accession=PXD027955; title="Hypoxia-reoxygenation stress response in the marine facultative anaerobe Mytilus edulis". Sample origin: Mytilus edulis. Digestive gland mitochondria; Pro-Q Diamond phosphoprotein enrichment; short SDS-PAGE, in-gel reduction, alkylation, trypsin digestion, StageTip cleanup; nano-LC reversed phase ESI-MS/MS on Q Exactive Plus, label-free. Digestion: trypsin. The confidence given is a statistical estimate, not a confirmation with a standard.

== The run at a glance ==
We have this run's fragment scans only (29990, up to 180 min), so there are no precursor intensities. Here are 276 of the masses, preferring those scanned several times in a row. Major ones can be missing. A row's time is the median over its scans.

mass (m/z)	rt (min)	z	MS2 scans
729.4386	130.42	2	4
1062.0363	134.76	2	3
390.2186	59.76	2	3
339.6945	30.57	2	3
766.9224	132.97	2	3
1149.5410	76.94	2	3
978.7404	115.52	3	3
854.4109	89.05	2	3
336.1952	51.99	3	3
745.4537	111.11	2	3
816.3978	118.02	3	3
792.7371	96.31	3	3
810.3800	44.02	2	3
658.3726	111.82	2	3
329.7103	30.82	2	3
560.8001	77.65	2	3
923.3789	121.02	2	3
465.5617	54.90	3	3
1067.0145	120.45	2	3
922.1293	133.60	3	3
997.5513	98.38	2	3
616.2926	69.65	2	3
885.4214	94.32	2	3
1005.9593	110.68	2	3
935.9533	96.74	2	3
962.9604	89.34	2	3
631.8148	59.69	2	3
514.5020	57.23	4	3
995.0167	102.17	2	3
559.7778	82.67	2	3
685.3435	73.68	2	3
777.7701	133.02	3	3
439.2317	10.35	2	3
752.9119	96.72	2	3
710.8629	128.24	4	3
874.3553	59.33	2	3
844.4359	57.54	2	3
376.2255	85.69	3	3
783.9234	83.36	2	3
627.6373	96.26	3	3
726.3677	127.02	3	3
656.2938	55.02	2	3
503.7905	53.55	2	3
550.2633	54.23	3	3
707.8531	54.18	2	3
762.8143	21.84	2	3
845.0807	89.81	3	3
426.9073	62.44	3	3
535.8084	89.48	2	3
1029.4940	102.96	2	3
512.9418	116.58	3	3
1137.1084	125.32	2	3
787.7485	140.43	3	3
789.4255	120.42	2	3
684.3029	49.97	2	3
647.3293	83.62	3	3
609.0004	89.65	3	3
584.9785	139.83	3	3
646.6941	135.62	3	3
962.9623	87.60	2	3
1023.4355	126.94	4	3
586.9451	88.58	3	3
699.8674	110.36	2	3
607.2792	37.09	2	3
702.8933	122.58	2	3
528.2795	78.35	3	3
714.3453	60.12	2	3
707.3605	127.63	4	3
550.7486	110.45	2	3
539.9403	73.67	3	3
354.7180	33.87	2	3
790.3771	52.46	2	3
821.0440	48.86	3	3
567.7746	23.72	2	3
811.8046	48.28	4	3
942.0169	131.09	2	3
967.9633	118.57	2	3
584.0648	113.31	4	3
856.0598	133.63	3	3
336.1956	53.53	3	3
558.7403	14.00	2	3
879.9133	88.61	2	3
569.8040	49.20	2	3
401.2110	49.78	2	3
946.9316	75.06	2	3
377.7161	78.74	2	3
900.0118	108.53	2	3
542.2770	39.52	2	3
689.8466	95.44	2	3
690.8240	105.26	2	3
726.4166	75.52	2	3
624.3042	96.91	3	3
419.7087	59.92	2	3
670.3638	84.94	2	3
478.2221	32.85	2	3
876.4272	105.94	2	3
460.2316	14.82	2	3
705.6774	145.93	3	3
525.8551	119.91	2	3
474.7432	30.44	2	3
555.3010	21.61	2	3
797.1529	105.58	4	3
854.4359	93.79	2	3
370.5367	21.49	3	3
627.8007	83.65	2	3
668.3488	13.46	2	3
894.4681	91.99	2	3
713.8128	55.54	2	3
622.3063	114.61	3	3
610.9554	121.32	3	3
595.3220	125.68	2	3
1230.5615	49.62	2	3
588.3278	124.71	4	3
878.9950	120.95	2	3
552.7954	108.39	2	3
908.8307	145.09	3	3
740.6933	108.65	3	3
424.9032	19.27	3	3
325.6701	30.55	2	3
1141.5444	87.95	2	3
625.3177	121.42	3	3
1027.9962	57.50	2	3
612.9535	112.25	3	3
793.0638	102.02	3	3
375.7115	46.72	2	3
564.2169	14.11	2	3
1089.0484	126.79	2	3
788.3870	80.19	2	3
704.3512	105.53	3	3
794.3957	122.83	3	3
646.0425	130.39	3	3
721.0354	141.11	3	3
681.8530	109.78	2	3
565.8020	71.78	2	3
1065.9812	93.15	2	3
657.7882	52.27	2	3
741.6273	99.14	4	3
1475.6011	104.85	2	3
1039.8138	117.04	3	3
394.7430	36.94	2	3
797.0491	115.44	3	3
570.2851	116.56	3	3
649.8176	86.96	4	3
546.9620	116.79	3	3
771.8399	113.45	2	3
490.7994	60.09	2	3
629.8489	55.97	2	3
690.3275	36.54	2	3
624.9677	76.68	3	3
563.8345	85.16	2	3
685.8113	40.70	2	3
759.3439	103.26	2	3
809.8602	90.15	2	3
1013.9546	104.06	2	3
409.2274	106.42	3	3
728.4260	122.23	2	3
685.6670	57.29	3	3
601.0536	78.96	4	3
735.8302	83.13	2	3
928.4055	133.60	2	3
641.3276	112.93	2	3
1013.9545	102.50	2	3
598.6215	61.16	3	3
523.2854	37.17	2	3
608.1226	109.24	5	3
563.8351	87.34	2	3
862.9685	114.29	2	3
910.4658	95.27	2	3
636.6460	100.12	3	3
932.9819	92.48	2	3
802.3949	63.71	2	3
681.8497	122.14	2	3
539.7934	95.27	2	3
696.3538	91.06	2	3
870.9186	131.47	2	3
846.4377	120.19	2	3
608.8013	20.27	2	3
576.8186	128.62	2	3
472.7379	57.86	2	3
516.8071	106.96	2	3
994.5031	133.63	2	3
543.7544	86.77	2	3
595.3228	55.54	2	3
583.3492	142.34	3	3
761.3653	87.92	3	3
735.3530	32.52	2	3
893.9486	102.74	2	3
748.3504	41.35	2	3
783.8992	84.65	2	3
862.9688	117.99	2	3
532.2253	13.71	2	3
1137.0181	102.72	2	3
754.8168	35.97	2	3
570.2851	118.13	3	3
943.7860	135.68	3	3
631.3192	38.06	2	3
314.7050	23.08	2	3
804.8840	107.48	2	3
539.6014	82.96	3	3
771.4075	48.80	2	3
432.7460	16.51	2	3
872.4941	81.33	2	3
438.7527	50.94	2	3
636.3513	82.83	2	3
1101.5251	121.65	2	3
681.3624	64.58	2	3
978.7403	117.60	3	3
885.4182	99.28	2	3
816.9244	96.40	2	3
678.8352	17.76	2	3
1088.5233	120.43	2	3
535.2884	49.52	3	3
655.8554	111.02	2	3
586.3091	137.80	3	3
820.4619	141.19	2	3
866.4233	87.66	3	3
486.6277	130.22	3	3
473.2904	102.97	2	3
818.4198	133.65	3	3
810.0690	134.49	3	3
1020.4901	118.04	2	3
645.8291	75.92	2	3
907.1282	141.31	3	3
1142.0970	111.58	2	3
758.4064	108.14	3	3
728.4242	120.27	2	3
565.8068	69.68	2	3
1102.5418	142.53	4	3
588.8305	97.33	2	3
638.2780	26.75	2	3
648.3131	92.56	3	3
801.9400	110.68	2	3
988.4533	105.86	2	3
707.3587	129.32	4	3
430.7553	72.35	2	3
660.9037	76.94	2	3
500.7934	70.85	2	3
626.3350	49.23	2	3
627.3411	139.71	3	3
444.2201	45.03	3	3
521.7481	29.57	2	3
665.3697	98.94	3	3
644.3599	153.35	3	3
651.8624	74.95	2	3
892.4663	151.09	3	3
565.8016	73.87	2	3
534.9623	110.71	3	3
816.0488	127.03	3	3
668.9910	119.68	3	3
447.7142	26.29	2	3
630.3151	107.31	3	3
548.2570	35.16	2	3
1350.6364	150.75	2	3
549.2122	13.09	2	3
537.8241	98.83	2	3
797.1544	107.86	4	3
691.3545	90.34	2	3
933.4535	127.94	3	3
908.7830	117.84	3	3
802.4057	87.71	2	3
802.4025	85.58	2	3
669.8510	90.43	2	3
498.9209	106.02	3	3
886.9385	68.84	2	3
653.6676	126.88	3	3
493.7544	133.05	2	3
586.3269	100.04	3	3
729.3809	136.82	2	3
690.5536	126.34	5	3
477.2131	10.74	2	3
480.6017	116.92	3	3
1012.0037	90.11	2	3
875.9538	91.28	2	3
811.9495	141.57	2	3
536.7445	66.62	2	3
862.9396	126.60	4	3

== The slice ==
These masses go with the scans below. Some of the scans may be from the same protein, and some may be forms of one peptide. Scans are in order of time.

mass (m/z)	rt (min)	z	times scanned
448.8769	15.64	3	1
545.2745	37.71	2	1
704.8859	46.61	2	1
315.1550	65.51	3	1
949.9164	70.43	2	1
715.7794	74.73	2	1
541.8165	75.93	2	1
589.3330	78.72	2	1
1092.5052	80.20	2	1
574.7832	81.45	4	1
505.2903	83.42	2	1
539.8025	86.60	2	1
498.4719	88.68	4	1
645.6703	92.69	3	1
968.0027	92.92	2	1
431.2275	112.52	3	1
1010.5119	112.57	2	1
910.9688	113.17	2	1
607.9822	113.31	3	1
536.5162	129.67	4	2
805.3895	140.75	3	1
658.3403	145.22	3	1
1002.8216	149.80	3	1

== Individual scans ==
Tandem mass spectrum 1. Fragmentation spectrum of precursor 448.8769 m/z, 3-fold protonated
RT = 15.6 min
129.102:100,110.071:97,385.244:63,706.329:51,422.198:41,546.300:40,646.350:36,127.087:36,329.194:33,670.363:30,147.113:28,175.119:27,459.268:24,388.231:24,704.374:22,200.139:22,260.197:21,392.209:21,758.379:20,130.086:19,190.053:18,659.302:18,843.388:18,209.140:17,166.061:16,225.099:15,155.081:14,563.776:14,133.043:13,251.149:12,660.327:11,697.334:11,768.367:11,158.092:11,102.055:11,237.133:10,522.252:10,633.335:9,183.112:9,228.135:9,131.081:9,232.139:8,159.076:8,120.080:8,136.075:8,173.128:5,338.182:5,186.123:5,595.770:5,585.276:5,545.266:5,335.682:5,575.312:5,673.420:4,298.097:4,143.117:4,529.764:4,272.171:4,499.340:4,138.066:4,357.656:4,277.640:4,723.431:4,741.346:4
Proposed peptides:
1. GPM(ox)TVHC(cam)SAGVGR, 99%
Ions assigned:
mz,ion
110.071,imm(H)
706.329,y(7)
422.198,y(8)^2
546.300,y(6)
127.087,a(2)
175.119,y(1)
459.268,y(5)
388.231,y(4)
843.388,y(8)
155.081,b(2)
563.776,y(11)-64^2
133.043,imm(C(cam))
158.092,y(1)-17
522.252,y(10)^2
228.135,AGV internal
232.139,y(2)
338.182,TVH internal
595.770,y(11)^2

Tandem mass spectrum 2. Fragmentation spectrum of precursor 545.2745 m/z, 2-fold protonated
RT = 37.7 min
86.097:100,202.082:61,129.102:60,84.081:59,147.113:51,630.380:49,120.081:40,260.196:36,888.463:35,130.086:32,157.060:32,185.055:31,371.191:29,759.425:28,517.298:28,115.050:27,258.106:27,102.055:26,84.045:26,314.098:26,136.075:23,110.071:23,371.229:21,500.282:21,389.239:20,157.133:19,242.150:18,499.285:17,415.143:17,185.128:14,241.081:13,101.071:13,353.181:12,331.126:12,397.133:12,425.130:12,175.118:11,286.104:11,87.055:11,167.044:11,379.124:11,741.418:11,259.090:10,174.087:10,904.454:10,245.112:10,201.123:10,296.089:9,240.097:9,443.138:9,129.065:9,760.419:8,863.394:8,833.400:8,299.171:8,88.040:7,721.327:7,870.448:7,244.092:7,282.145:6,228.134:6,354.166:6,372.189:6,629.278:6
Proposed peptides:
1. SNEEIQEIK, 99%
Ions assigned:
mz,ion
86.097,imm(L/I)
202.082,b(2)
129.102,y(1)-18
84.081,imm(K-17)
147.113,y(1)
630.380,y(5)
260.196,y(2)
888.463,y(7)
130.086,y(1)-17
185.055,b(2)-17
371.191,EIQ internal
759.425,y(6)
517.298,y(4)
258.106,QE internal
102.055,imm(E)
84.045,imm(E-18)
314.098,b(3)-17
371.229,y(3)-18
389.239,y(3)
242.150,IQ internal
499.285,y(4)-18
241.081,EE-18 internal
101.071,imm(Q)
353.181,EIQ-18 internal
331.126,b(3)
87.055,imm(N)
741.418,y(6)-18
259.090,EE internal
174.087,a(2)
240.097,QE-18 internal
443.138,b(4)-17
870.448,y(7)-18
244.092,NE internal

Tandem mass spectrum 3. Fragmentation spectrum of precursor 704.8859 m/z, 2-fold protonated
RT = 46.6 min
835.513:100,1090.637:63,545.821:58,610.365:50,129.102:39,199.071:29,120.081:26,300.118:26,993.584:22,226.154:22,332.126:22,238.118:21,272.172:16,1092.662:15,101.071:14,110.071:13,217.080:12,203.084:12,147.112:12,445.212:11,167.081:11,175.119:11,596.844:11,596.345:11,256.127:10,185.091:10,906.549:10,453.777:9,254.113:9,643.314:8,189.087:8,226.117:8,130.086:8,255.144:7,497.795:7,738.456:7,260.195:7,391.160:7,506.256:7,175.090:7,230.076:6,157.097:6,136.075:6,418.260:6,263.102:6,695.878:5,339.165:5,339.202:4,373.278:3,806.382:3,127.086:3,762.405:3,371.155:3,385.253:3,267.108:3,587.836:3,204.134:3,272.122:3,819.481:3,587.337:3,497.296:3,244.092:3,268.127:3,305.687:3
Proposed peptides: no peptide assigned
Several fragments fit a peptide of similar m/z: DTTPSAPKPQIPR (2+), giving y(1) 175.119, b(2) 217.080, y(2) 272.172, y(3) 385.253, y(5) 610.365, y(7) 835.513, y(8) 906.549, y(9) 993.584, y(10) 1090.637

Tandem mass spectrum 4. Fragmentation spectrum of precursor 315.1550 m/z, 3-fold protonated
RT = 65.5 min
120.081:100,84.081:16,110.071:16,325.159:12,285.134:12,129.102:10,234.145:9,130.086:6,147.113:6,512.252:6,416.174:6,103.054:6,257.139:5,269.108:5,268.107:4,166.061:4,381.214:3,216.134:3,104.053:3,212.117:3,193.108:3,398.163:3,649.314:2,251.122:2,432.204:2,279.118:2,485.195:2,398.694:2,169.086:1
Proposed peptides:
1. FFHMFSK, 99%
Ions assigned:
mz,ion
120.081,imm(F)
84.081,imm(K-17)
110.071,imm(H)
325.159,y(5)^2
285.134,FH internal
129.102,y(1)-18
234.145,y(2)
130.086,y(1)-17
147.113,y(1)
512.252,y(4)
416.174,FHM internal
257.139,FH-28 internal
269.108,HM internal
381.214,y(3)
216.134,y(2)-18
104.053,imm(M)
649.314,y(5)
251.122,MF-28 internal
432.204,b(3)
279.118,MF internal
398.694,y(6)^2

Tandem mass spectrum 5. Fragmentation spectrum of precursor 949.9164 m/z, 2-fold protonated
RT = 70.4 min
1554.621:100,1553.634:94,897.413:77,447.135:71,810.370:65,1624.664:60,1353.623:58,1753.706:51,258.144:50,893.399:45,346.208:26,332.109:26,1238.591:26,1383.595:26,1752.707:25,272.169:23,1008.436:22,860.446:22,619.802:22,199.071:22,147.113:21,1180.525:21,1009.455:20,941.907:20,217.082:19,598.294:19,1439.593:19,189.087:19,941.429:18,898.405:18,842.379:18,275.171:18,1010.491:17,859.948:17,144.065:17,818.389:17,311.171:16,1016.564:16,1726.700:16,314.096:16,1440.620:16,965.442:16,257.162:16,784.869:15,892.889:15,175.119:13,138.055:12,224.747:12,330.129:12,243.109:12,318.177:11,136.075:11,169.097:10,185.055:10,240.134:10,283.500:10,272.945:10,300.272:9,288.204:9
Proposed peptides:
1. DTDDVDYTRVEEDAQK, 99%
Ions assigned:
mz,ion
1553.634,b(13)
447.135,b(4)
1624.664,b(14)
1353.623,y(11)
1753.706,b(15) M+1
258.144,y(2)-17
346.208,y(3)
332.109,b(3)
1238.591,y(10)
1752.707,b(15)
619.802,y(10)^2
199.071,b(2)-18
147.113,y(1)
1180.525,b(10)
217.082,b(2)
189.087,a(2)
275.171,y(2)
818.389,y(7)
314.096,b(3)-18
257.162,y(2)-18
330.129,DDV internal
136.075,imm(Y)

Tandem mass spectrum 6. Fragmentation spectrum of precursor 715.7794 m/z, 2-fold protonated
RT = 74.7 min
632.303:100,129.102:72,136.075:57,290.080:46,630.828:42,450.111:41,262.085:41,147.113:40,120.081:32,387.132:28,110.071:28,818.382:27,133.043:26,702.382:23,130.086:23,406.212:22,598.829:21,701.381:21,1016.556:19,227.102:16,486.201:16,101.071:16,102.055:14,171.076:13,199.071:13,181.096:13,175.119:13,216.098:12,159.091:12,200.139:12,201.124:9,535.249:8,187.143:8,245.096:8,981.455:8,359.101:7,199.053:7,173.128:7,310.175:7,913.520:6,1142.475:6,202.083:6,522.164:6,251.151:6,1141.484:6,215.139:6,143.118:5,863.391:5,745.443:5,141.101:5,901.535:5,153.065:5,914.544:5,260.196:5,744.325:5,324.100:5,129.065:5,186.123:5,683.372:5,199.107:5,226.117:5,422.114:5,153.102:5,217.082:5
Proposed peptides:
1. C(cam)EC(cam)YWPEC(cam)VK, 99%
Ions assigned:
mz,ion
632.303,y(5)
129.102,y(1)-18
136.075,imm(Y)
290.080,b(2)
450.111,b(3)
262.085,a(2)
147.113,y(1)
387.132,PEC(cam) internal
818.382,y(6)
133.043,a(1)
130.086,y(1)-17
406.212,y(3)
227.102,PE internal
486.201,PEC(cam)V internal
102.055,imm(E)
159.091,imm(W)
535.249,y(4)
981.455,y(7)
1141.484,y(8)
324.100,C(cam)Y internal
199.107,PE-28 internal
422.114,a(3)

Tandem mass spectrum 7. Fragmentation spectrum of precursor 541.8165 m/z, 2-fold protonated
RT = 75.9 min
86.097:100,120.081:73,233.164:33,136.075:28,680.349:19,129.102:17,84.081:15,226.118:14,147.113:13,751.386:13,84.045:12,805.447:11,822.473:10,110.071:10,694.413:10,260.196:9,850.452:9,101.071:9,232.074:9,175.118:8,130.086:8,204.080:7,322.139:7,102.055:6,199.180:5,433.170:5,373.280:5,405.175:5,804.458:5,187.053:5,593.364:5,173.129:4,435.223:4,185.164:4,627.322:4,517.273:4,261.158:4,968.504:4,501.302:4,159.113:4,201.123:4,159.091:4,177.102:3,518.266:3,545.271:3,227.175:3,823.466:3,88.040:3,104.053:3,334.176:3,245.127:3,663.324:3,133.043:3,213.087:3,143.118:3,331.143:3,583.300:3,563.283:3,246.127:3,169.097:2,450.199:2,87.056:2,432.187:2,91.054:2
Proposed peptides:
1. FIQTGYILK, 99%
Ions assigned:
mz,ion
86.097,imm(L/I)
120.081,imm(F)
233.164,a(2)
136.075,imm(Y)
129.102,y(1)-18
84.081,imm(K-17)
147.113,y(1)
84.045,imm(Q-17)
805.447,y(7)-17
822.473,y(7)
694.413,y(6)
260.196,y(2)
101.071,imm(Q)
130.086,y(1)-17
322.139,TGY internal
199.180,IL-28 internal
373.280,y(3)
804.458,y(7)-18
593.364,y(5)
435.223,TGYI internal
261.158,b(2)
227.175,IL internal
334.176,GYI internal
450.199,QTGY internal

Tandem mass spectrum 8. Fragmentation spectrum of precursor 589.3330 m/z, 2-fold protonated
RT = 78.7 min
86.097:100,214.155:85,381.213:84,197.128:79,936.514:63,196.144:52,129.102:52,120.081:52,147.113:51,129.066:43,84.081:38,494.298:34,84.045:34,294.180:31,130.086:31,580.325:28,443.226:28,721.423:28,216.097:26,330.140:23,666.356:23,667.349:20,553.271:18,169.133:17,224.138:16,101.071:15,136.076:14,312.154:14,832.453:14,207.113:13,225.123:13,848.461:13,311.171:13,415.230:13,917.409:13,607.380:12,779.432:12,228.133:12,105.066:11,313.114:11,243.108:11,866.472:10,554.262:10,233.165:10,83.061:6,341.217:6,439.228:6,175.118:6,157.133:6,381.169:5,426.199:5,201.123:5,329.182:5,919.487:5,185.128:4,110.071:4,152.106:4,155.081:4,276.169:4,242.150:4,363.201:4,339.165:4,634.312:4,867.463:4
Proposed peptides:
1. QISQNLISFK, 99%
Ions assigned:
mz,ion
86.097,imm(L/I)
214.155,a(2)
381.213,y(3)
936.514,y(8)
129.102,y(1)-18
120.081,imm(F)
147.113,y(1)
84.081,imm(K-17)
494.298,y(4)
84.045,imm(Q-17)
294.180,y(2)
130.086,y(1)-17
580.325,parent-18^2
443.226,ISQN internal
721.423,y(6)
216.097,SQ internal
330.140,SQN internal
666.356,b(6)-18
553.271,b(5)-18
224.138,b(2)-18
101.071,a(1)
312.154,b(3)-17
832.453,y(7)-17
225.123,b(2)-17
311.171,b(3)-18
607.380,y(5)
779.432,b(7)-18
228.133,NL internal
243.108,QN internal
866.472,b(8)-18
554.262,b(5)-17
341.217,NLI internal
439.228,b(4)-18
201.123,IS internal
329.182,b(3)
919.487,y(8)-17
276.169,y(2)-18
242.150,b(2)
363.201,y(3)-18
867.463,b(8)-17

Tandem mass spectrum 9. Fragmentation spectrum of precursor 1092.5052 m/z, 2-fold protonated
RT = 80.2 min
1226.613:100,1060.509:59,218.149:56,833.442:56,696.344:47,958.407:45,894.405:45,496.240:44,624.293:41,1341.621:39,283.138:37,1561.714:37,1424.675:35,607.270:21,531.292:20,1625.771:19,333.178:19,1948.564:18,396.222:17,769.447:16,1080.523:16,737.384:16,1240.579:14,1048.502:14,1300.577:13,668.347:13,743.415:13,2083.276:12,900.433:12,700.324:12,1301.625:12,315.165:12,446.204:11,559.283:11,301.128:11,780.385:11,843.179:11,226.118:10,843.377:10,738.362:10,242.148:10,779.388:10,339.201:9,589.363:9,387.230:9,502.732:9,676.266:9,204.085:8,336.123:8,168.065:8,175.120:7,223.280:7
Proposed peptides:
1. GPQLYHM(ox)DPSGTFIQYDAK, 99%
Ions assigned:
mz,ion
1226.613,y(11)
1060.509,parent-64^2
218.149,y(2)
696.344,b(6)
958.407,b(8)
894.405,b(8)-64
496.240,y(4)
624.293,y(5)
1341.621,y(12)
283.138,b(3)
1561.714,y(14)-64
607.270,y(5)-17
531.292,a(5)
333.178,y(3)
396.222,b(4)
737.384,y(6)
1300.577,b(12)
668.347,a(6)
315.165,y(3)-18
559.283,b(5)
301.128,YH internal
226.118,PQ internal
843.377,b(7)
242.148,QL internal
339.201,PQL internal

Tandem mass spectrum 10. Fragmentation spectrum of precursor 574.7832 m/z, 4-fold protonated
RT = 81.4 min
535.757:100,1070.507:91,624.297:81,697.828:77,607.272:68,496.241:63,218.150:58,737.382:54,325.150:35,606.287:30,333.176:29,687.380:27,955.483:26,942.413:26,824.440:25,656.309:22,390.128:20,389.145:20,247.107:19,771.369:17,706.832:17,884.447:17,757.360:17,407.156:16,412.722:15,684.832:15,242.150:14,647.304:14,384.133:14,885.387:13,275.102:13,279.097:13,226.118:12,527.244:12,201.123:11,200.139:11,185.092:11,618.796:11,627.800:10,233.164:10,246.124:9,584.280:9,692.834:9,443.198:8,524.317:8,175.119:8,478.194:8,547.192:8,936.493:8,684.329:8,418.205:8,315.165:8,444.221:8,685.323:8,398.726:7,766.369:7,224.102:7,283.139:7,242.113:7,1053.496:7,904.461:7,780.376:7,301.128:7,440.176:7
Relative to scan 9, this peptide measures about 112.11 Da heavier. The peaks in common include that scan's y(2), y(3), y(4), y(5) and y(6). Moved by the same mass: that scan's b(7) to 955.483 (b(8) here), b(8) to 1070.507 (b(9) here).
Proposed peptides:
1. KGPQLYHMDPSGTFIQYDAK, 99%
Ions assigned:
mz,ion
535.757,b(9)^2
1070.507,b(9)
624.297,y(5)
697.828,b(13)-18^2
607.272,y(5)-17
496.241,y(4)
218.150,y(2)
737.382,y(6)
606.287,y(5)-18
333.176,y(3)
687.380,b(6)
955.483,b(8)
824.440,b(7)
656.309,b(12)^2
771.369,b(14)-18^2
706.832,b(13)^2
884.447,y(7)
407.156,QYD internal
412.722,b(7)^2
242.150,QL internal
647.304,b(12)-18^2
384.133,HMD internal
279.097,YD internal
226.118,PQ internal
527.244,b(9)-17^2
201.123,y(2)-17
200.139,y(2)-18
185.092,PS internal
618.796,b(11)-18^2
627.800,b(11)^2
584.280,b(10)^2
524.317,b(5)
478.194,QYDA internal
547.192,YHMD internal
315.165,y(3)-18
224.102,PSG-18 internal
283.139,GPQ internal
242.113,PSG internal
780.376,b(14)^2
301.128,YH internal

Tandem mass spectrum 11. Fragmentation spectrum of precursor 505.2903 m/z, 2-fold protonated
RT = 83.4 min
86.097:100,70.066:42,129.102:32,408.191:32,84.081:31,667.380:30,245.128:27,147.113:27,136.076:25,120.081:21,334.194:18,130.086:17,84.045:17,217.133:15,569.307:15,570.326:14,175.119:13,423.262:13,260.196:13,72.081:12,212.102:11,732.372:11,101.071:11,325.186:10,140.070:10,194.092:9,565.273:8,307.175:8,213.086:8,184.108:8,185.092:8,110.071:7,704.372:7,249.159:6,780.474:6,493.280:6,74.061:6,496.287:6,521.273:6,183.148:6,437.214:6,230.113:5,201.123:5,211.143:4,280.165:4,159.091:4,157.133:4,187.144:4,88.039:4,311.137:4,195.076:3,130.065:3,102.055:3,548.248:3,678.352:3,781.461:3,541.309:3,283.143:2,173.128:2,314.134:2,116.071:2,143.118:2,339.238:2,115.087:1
Proposed peptides:
1. QTLPFYIK, 99%
Ions assigned:
mz,ion
86.097,imm(L/I)
70.066,imm(P)
129.102,y(1)-18
408.191,PFY internal
84.081,imm(K-17)
667.380,y(5)
245.128,PF internal
147.113,y(1)
136.076,imm(Y)
120.081,imm(F)
334.194,y(5)^2
130.086,y(1)-17
84.045,imm(Q-17)
217.133,PF-28 internal
569.307,b(5)-18
570.326,y(4)
423.262,y(3)
260.196,y(2)
212.102,b(2)-18
732.372,b(6)-18
101.071,a(1)
325.186,b(3)-18
213.086,b(2)-17
74.061,imm(T)
496.287,parent-18^2
521.273,LPFY internal
183.148,LP-28 internal
230.113,b(2)
211.143,LP internal
311.137,FY internal
283.143,FY-28 internal

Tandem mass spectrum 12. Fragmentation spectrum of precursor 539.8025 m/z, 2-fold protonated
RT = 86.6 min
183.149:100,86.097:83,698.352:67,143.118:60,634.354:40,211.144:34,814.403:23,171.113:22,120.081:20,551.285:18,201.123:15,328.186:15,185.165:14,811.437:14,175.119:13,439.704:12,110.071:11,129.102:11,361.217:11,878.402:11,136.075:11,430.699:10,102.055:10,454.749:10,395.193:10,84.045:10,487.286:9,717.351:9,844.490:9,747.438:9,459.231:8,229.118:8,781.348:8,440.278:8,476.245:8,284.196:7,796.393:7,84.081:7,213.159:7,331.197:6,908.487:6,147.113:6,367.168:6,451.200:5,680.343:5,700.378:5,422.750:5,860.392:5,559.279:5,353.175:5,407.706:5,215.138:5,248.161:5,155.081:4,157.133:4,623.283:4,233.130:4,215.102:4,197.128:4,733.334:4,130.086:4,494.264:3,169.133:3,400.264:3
Proposed peptides:
1. GIPIFGVM(ox)TK, 99%
Ions assigned:
mz,ion
86.097,imm(L/I)
698.352,y(6)
143.118,a(2)
634.354,y(6)-64
171.113,b(2)
120.081,imm(F)
551.285,y(5)
811.437,y(7)
129.102,y(1)-18
454.749,y(8)^2
395.193,y(3)
487.286,y(5)-64
844.490,y(8)-64
747.438,y(7)-64
84.081,imm(K-17)
331.197,y(3)-64
908.487,y(8)
147.113,y(1)
451.200,FGVM(ox) internal
680.343,y(6)-18
422.750,y(8)-64^2
248.161,y(2)
130.086,y(1)-17
494.264,y(4)
Likely interfering peptide: AVLVDLEPGTM(ox)DSVR (3+), giving y(1) 175.119, b(3) 284.196, y(3) 361.217, y(4) 476.245, y(5) 623.283, y(7) 781.348, y(8) 878.402

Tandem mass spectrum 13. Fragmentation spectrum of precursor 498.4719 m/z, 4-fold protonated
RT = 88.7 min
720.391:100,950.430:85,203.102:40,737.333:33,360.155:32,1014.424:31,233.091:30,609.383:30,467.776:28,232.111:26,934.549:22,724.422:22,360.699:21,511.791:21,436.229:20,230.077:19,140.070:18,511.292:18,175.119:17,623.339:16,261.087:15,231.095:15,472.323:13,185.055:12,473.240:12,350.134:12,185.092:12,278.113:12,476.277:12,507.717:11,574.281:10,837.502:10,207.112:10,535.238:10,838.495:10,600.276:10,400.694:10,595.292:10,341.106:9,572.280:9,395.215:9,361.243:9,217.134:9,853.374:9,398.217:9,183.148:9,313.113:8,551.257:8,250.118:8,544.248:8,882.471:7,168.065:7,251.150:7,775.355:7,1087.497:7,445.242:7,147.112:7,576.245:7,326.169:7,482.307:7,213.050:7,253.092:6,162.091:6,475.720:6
Proposed peptides:
1. TEFSDFLHPEEAEHM(ox)R, 90%
Ions assigned:
mz,ion
950.430,y(8)-64
203.102,a(2)
360.155,b(3)-18
1014.424,y(8)
175.119,y(1)
231.095,b(2)
507.717,y(8)^2
595.292,y(5)-64
395.215,y(3)-64
853.374,y(7)-64
544.248,y(9)-64^2
576.245,y(9)^2
475.720,y(8)-64^2

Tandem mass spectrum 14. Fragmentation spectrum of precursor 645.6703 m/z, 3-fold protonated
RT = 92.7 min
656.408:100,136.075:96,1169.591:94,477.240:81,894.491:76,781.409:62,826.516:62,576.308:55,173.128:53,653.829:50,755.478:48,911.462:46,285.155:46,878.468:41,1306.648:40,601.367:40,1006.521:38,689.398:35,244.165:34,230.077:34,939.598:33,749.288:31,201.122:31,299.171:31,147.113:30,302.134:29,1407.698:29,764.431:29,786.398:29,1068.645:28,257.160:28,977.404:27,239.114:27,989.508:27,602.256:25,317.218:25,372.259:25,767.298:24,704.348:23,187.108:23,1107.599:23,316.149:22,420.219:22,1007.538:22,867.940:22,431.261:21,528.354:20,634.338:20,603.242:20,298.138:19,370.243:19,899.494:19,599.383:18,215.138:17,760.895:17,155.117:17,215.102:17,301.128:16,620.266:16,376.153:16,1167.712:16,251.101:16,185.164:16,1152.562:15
Proposed peptides:
1. LSDVLTHYQNYGLNGLK, 99%
Ions assigned:
mz,ion
136.075,imm(Y)
1169.591,y(10)
173.128,a(2)
653.829,y(11)^2
911.462,y(16)^2
285.155,GLN internal
878.468,y(8)
1306.648,y(11)
601.367,y(6)
1006.521,y(9)
201.122,b(2)
147.113,y(1)
302.134,SDV internal
1407.698,y(12)
764.431,y(7)
989.508,y(9)-17
317.218,y(3)
704.348,y(12)^2
316.149,b(3)
867.940,y(15)^2
431.261,y(4)
298.138,b(3)-18
760.895,y(13)^2
1152.562,y(10)-17

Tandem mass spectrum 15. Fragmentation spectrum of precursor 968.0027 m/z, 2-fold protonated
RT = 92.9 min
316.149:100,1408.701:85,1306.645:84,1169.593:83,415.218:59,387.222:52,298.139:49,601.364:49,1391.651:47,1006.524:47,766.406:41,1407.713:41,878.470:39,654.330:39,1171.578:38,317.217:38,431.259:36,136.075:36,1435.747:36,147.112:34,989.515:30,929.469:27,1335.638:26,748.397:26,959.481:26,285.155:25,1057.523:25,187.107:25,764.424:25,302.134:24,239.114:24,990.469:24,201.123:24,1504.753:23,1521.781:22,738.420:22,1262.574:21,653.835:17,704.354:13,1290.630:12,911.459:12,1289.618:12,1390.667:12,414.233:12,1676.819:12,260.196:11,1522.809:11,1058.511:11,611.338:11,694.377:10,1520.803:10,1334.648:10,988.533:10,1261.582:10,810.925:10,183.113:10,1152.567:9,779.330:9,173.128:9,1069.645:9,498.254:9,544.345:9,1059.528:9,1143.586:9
Same neutral mass as scan 14, at another charge and at about the same time. Shared peaks include scan 14's y(8), y(9), y(10), y(11), y(11)^2, y(12), y(12)^2 and y(16)^2.
Proposed peptides:
1. LSDVLTHYQNYGLNGLK, 99%
Ions assigned:
mz,ion
316.149,b(3)
1306.645,y(11)
1169.593,y(10)
415.218,b(4)
387.222,a(4)
298.139,b(3)-18
601.364,y(6)
1391.651,b(12)
1006.524,y(9)
766.406,b(7)
1407.713,y(12)
878.470,y(8)
1171.578,b(10)
317.217,y(3)
431.259,y(4)
136.075,imm(Y)
147.112,y(1)
989.515,y(9)-17
929.469,b(8)
748.397,b(7)-18
959.481,parent-17^2
285.155,GLN internal
1057.523,b(9)
764.424,y(7)
302.134,SDV internal
239.114,TH internal
201.123,b(2)
1504.753,b(13)
653.835,y(11)^2
704.354,y(12)^2
1290.630,y(11)-17 M+1
911.459,y(16)^2
1289.618,y(11)-17
1390.667,y(12)-17
414.233,y(4)-17
260.196,y(2)
611.338,b(6)-18
1520.803,y(13)
1334.648,b(11)
183.113,b(2)-18
1152.567,y(10)-17
173.128,a(2)
544.345,y(5)

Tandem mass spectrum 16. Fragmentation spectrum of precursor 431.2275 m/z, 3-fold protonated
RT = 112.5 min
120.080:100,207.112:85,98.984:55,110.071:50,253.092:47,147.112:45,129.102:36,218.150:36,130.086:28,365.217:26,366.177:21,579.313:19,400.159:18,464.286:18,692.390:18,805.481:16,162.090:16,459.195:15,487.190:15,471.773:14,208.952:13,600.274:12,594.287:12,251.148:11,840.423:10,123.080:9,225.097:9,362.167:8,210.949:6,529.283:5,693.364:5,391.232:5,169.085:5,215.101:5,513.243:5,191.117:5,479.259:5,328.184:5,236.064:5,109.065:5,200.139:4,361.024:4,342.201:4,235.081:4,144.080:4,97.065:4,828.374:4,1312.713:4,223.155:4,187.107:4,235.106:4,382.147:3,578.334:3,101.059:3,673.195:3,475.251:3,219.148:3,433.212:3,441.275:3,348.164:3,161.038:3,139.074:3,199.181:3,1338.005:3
Proposed peptides:
1. SFDHLIDVFAK, 99%
Ions assigned:
mz,ion
120.080,imm(F)
207.112,a(2)
110.071,imm(H)
253.092,DH internal
147.112,y(1)
129.102,y(1)-18
218.150,y(2)
130.086,y(1)-17
365.217,y(3)
366.177,DHL internal
579.313,y(5)
400.159,FDH internal
464.286,y(4)
692.390,y(6)
805.481,y(7)
459.195,a(4)
487.190,b(4)
471.773,y(8)^2
600.274,b(5)
251.148,HL internal
225.097,DH-28 internal
362.167,DVF internal
529.283,y(9)^2
215.101,DV internal
513.243,FDHL internal
479.259,DHLI internal
328.184,IDV internal
200.139,y(2)-18
342.201,LID internal
828.374,b(7)
223.155,HL-28 internal
187.107,DV-28 internal
235.106,b(2)
475.251,IDVF internal

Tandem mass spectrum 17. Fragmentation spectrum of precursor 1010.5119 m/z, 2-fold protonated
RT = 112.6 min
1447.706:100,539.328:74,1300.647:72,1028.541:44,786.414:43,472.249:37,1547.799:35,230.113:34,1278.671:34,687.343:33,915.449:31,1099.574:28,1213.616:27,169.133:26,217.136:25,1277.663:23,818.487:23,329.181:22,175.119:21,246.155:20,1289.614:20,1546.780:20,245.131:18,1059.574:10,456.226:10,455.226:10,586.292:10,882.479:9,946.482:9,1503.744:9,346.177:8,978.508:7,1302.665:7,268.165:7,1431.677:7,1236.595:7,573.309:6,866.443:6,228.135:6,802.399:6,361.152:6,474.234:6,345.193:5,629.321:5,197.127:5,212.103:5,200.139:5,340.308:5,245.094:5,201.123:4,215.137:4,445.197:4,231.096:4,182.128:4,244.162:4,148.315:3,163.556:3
Proposed peptides:
1. LMTQVFSNALEVTNPEAR, 99%
Ions assigned:
mz,ion
1447.706,y(13)
1300.647,y(12)
1028.541,y(9)
786.414,y(7)
472.249,y(4)
230.113,TQ internal
687.343,y(6)
915.449,y(8)
1099.574,y(10)
1213.616,y(11)
217.136,a(2)
329.181,TQV internal
175.119,y(1)
246.155,y(2)
1546.780,y(14)
245.131,b(2)
456.226,b(4)-18
455.226,y(4)-17
586.292,y(5)
346.177,b(3)
573.309,b(5)
228.135,QV internal
361.152,MTQ internal
474.234,b(4)
212.103,NP internal
200.139,QV-28 internal
201.123,VT internal

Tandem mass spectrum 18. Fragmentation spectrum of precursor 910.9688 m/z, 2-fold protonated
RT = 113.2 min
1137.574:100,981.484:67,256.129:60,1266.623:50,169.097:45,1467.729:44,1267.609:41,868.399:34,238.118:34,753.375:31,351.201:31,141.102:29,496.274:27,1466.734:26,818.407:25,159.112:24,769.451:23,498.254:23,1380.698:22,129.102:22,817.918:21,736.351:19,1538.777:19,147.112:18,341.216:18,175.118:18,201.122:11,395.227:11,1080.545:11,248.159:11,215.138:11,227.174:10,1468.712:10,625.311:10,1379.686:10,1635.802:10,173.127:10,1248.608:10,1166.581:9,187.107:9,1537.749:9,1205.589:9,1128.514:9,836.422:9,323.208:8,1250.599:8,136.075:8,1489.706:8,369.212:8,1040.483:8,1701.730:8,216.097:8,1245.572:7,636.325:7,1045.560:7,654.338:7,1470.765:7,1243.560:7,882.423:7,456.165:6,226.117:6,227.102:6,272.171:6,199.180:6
Proposed peptides:
1. SVPASLEGVLDQETFTK, 99%
Ions assigned:
mz,ion
1137.574,y(10)
981.484,y(8)
256.129,PAS internal
1266.623,y(11)
169.097,b(2)-18
1467.729,y(13) M+1
868.399,y(7)
238.118,PAS-18 internal
753.375,y(6)
496.274,y(4)
1466.734,y(13)
159.112,a(2)
498.254,PASLE internal
129.102,y(1)-18
817.918,y(15)^2
736.351,y(6)-17
147.112,y(1)
201.122,SL internal
395.227,y(3)
1080.545,y(9)
248.159,y(2)
625.311,y(5)
1379.686,y(12)
173.127,SL-28 internal
1248.608,y(11)-18
187.107,b(2)
369.212,PASL internal

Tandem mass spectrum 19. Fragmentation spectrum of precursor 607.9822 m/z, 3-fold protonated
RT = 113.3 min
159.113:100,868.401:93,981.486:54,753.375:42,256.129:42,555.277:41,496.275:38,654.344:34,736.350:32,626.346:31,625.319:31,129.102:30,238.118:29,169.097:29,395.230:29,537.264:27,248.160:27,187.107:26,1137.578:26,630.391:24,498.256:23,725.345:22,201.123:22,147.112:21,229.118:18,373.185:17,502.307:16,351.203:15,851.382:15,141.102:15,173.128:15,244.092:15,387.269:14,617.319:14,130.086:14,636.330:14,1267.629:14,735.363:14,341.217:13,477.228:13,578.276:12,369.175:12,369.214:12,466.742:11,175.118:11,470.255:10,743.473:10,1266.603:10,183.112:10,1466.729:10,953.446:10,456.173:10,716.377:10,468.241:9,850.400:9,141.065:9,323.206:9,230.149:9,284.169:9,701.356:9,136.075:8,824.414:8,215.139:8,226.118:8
Proposed peptides:
1. SVPASLEGVLDQETFTK isolated at M+1, 99%
Ions assigned:
mz,ion
159.113,a(2)
868.401,y(7)
981.486,y(8)
753.375,y(6)
256.129,PAS internal
555.277,PASLEG internal
496.275,y(4)
736.350,y(6)-17
625.319,y(5)
129.102,y(1)-18
238.118,PAS-18 internal
169.097,b(2)-18
395.230,y(3)
248.160,y(2)
187.107,b(2)
1137.578,y(10)
498.256,PASLE internal
201.123,SL internal
147.112,y(1)
229.118,LD internal
851.382,y(7)-17
173.128,SL-28 internal
244.092,DQ internal
130.086,y(1)-17
735.363,y(6)-18
369.214,PASL internal
183.112,SL-18 internal
1466.729,y(13)
850.400,y(7)-18
230.149,y(2)-18

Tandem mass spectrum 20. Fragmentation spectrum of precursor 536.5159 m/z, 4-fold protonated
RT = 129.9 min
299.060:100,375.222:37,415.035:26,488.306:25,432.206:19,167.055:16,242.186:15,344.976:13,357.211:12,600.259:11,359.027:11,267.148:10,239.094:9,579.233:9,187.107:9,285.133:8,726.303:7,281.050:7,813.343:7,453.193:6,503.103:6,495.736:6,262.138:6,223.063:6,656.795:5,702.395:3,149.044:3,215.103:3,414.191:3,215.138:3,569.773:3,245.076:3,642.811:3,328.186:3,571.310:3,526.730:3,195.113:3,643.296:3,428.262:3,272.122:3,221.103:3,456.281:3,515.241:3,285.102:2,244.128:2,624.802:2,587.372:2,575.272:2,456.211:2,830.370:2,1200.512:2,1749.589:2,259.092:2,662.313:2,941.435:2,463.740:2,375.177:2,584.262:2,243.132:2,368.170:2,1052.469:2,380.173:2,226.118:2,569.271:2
Proposed peptides:
1. FFHM(ox)FSKEELEDVIKDI, 99%
Ions assigned:
mz,ion
375.222,y(3)
488.306,y(4)
432.206,b(3)
357.211,y(3)-18
600.259,b(9)^2
267.148,a(2)
579.233,b(4)
726.303,b(5)
813.343,b(6)
656.795,b(10)^2
702.395,y(6)
414.191,b(3)-18
328.186,DVI internal
526.730,b(8)-18^2
456.281,DVIK internal
515.241,b(4)-64
587.372,y(5)
941.435,b(7)
1052.469,b(8)-18

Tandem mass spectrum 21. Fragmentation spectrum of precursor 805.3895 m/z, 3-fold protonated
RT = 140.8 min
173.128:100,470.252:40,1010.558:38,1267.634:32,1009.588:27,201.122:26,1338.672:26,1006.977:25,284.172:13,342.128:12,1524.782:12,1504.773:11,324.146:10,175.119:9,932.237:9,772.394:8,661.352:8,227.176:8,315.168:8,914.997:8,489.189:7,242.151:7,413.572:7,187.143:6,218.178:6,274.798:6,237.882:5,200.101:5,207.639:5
Proposed peptides:
1. SINSPEDFWAEQAEQIVWHK, 90%
Ions assigned:
mz,ion
173.128,a(2)
470.252,y(3)
1010.558,y(8)
1267.634,y(10)
201.122,b(2)
1338.672,y(11)
1006.977,y(16)^2
284.172,y(2)
342.128,PED internal
1524.782,y(12)
324.146,WH internal
315.168,b(3)
242.151,QI internal
200.101,QA internal

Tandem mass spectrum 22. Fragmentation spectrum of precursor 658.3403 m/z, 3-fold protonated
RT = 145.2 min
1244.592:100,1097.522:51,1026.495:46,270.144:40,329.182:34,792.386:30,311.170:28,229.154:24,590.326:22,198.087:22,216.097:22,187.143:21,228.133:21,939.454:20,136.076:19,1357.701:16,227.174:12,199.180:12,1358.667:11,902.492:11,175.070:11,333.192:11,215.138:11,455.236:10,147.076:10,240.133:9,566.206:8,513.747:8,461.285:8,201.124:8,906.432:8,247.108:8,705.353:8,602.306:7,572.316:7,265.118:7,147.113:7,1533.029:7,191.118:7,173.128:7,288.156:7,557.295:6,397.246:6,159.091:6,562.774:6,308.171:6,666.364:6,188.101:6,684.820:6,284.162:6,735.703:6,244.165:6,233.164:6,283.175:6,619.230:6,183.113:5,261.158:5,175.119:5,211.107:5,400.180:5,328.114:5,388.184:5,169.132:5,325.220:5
Proposed peptides:
1. SSLLNTIFASFSDEKWK, 99%
Ions assigned:
mz,ion
1244.592,y(10)
1097.522,y(9)
1026.495,y(8)
270.144,b(3)-18
329.182,LNT internal
792.386,y(6)
311.170,LNT-18 internal
590.326,y(4)
198.087,NT-18 internal
216.097,NT internal
187.143,TI-28 internal
228.133,LN internal
939.454,y(7)
227.174,LL internal
199.180,LL-28 internal
175.070,b(2)
333.192,y(2)
215.138,TI internal
147.076,a(2)
513.747,y(8)^2
461.285,y(3)
201.124,SL internal
705.353,y(5)
572.316,y(4)-18
147.113,y(1)
173.128,SL-28 internal
288.156,b(3)
159.091,imm(W)
188.101,NT-28 internal
233.164,IF-28 internal
183.113,SL-18 internal
261.158,IF internal
388.184,y(6)-17^2

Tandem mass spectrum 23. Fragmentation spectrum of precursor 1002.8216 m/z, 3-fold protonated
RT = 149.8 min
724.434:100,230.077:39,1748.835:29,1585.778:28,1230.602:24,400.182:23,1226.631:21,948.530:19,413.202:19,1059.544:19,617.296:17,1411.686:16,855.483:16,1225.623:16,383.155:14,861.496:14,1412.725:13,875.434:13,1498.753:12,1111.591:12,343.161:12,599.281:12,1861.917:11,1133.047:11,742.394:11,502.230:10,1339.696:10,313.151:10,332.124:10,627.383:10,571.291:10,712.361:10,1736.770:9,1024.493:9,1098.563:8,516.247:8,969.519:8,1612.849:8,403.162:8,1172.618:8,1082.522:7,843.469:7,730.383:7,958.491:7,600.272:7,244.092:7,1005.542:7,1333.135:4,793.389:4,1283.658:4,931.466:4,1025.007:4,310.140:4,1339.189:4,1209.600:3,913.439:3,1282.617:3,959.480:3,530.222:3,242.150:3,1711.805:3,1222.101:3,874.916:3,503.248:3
Proposed peptides:
1. DNLGFPVTDWLYSSWNYSHPPLLER, 99%
Ions assigned:
mz,ion
724.434,y(6)
230.077,b(2)
1748.835,y(14)
1585.778,y(13)
1230.602,y(20)^2
400.182,b(4)
1226.631,y(10) M+1
948.530,y(8)
413.202,PVTD internal
1411.686,y(11)
1225.623,y(10)
383.155,b(4)-17
861.496,y(7)
1498.753,y(12)
1111.591,y(9)
343.161,b(3)
599.281,PVTDW internal
1861.917,y(15)
502.230,VTDW internal
627.383,y(5)
712.361,PVTDWL internal
1024.493,y(16)^2
516.247,TDWL internal
403.162,TDW internal
843.469,y(7)-18
793.389,y(13)^2
931.466,y(15)^2
530.222,b(5)-17
1222.101,y(20)-17^2
874.916,y(14)^2

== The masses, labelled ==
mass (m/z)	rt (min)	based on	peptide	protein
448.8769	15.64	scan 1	GPM(ox)TVHC(cam)SAGVGR	protein-tyrosine-phosphatase (A0A8S3Q5G3)
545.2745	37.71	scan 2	SNEEIQEIK	Annexin (A0A8S3S307)
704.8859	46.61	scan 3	unknown	-
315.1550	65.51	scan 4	FFHMFSK	Proteasome subunit alpha type (A0A8S3PV36)
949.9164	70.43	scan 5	DTDDVDYTRVEEDAQK	Annexin (A0A8S3S307)
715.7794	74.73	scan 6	C(cam)EC(cam)YWPEC(cam)VK	protein-tyrosine-phosphatase (A0A8S3Q5G3)
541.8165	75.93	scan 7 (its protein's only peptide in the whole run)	FIQTGYILK	Nodal modulator 3,Nodal modulator 1,Nodal modulator 2 (A0A8S3PQE1) (rests on one peptide)
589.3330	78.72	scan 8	QISQNLISFK	Uncharacterized protein (A0A8S3U979)
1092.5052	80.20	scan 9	GPQLYHM(ox)DPSGTFIQYDAK	Proteasome subunit alpha type (A0A8S3PV36)
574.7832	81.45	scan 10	KGPQLYHMDPSGTFIQYDAK	Proteasome subunit alpha type (A0A8S3PV36)
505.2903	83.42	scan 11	QTLPFYIK	CAAX prenyl protease (A0A8S3TYI6)
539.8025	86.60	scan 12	GIPIFGVM(ox)TK	Uncharacterized protein (A0A8S3U979)
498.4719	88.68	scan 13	TEFSDFLHPEEAEHM(ox)R	Reticulocalbin-3 (A0A8S3UI40)
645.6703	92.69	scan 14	LSDVLTHYQNYGLNGLK	Uncharacterized protein (A0A8S3U979)
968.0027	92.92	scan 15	LSDVLTHYQNYGLNGLK	Uncharacterized protein (A0A8S3U979)
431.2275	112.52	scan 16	SFDHLIDVFAK	Annexin (A0A8S3S307)
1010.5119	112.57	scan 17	LMTQVFSNALEVTNPEAR	a variant or close relative of Uncharacterized protein (A0A8S3U979)
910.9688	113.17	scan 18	SVPASLEGVLDQETFTK	CAAX prenyl protease (A0A8S3TYI6)
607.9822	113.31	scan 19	SVPASLEGVLDQETFTK isolated at M+1	CAAX prenyl protease (A0A8S3TYI6)
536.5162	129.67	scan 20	FFHM(ox)FSKEELEDVIKDI	Proteasome subunit alpha type (A0A8S3PV36)
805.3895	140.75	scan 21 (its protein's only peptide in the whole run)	SINSPEDFWAEQAEQIVWHK	Acyl-CoA synthetase short-chain family member 3, mitochondrial (A0A8S3TSF1) (rests on one peptide)
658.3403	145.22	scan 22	SSLLNTIFASFSDEKWK	Uncharacterized protein (A0A8S3U979)
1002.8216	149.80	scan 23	DNLGFPVTDWLYSSWNYSHPPLLER	CAAX prenyl protease (A0A8S3TYI6)

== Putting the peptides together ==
- Scans 1 and 6: 2 peptides of protein-tyrosine-phosphatase (MEDL_7018, A0A8S3Q5G3). These scans cover residues 2432-2441 and 2515-2527 of its 2595 residues.
- Scans 2, 5 and 16: 3 peptides of Annexin (MEDL_29167, A0A8S3S307). These scans cover residues 118-126, 162-177 and 201-211 of its 320 residues.
- Scans 4, 9, 10 and 20: 4 peptides of Proteasome subunit alpha type (MEDL_2383, A0A8S3PV36). These scans cover residues 133-152 and 209-225 of its 225 residues.
- Scans 8, 12, 14, 15, 17 and 22: 5 peptides of Uncharacterized protein (MEDL_54543, A0A8S3U979) or of its close relatives.
- Scans 11, 18, 19 and 23: 3 peptides of CAAX prenyl protease (MEDL_49156, A0A8S3TYI6). These scans cover residues 39-55, 147-154 and 445-469 of its 477 residues.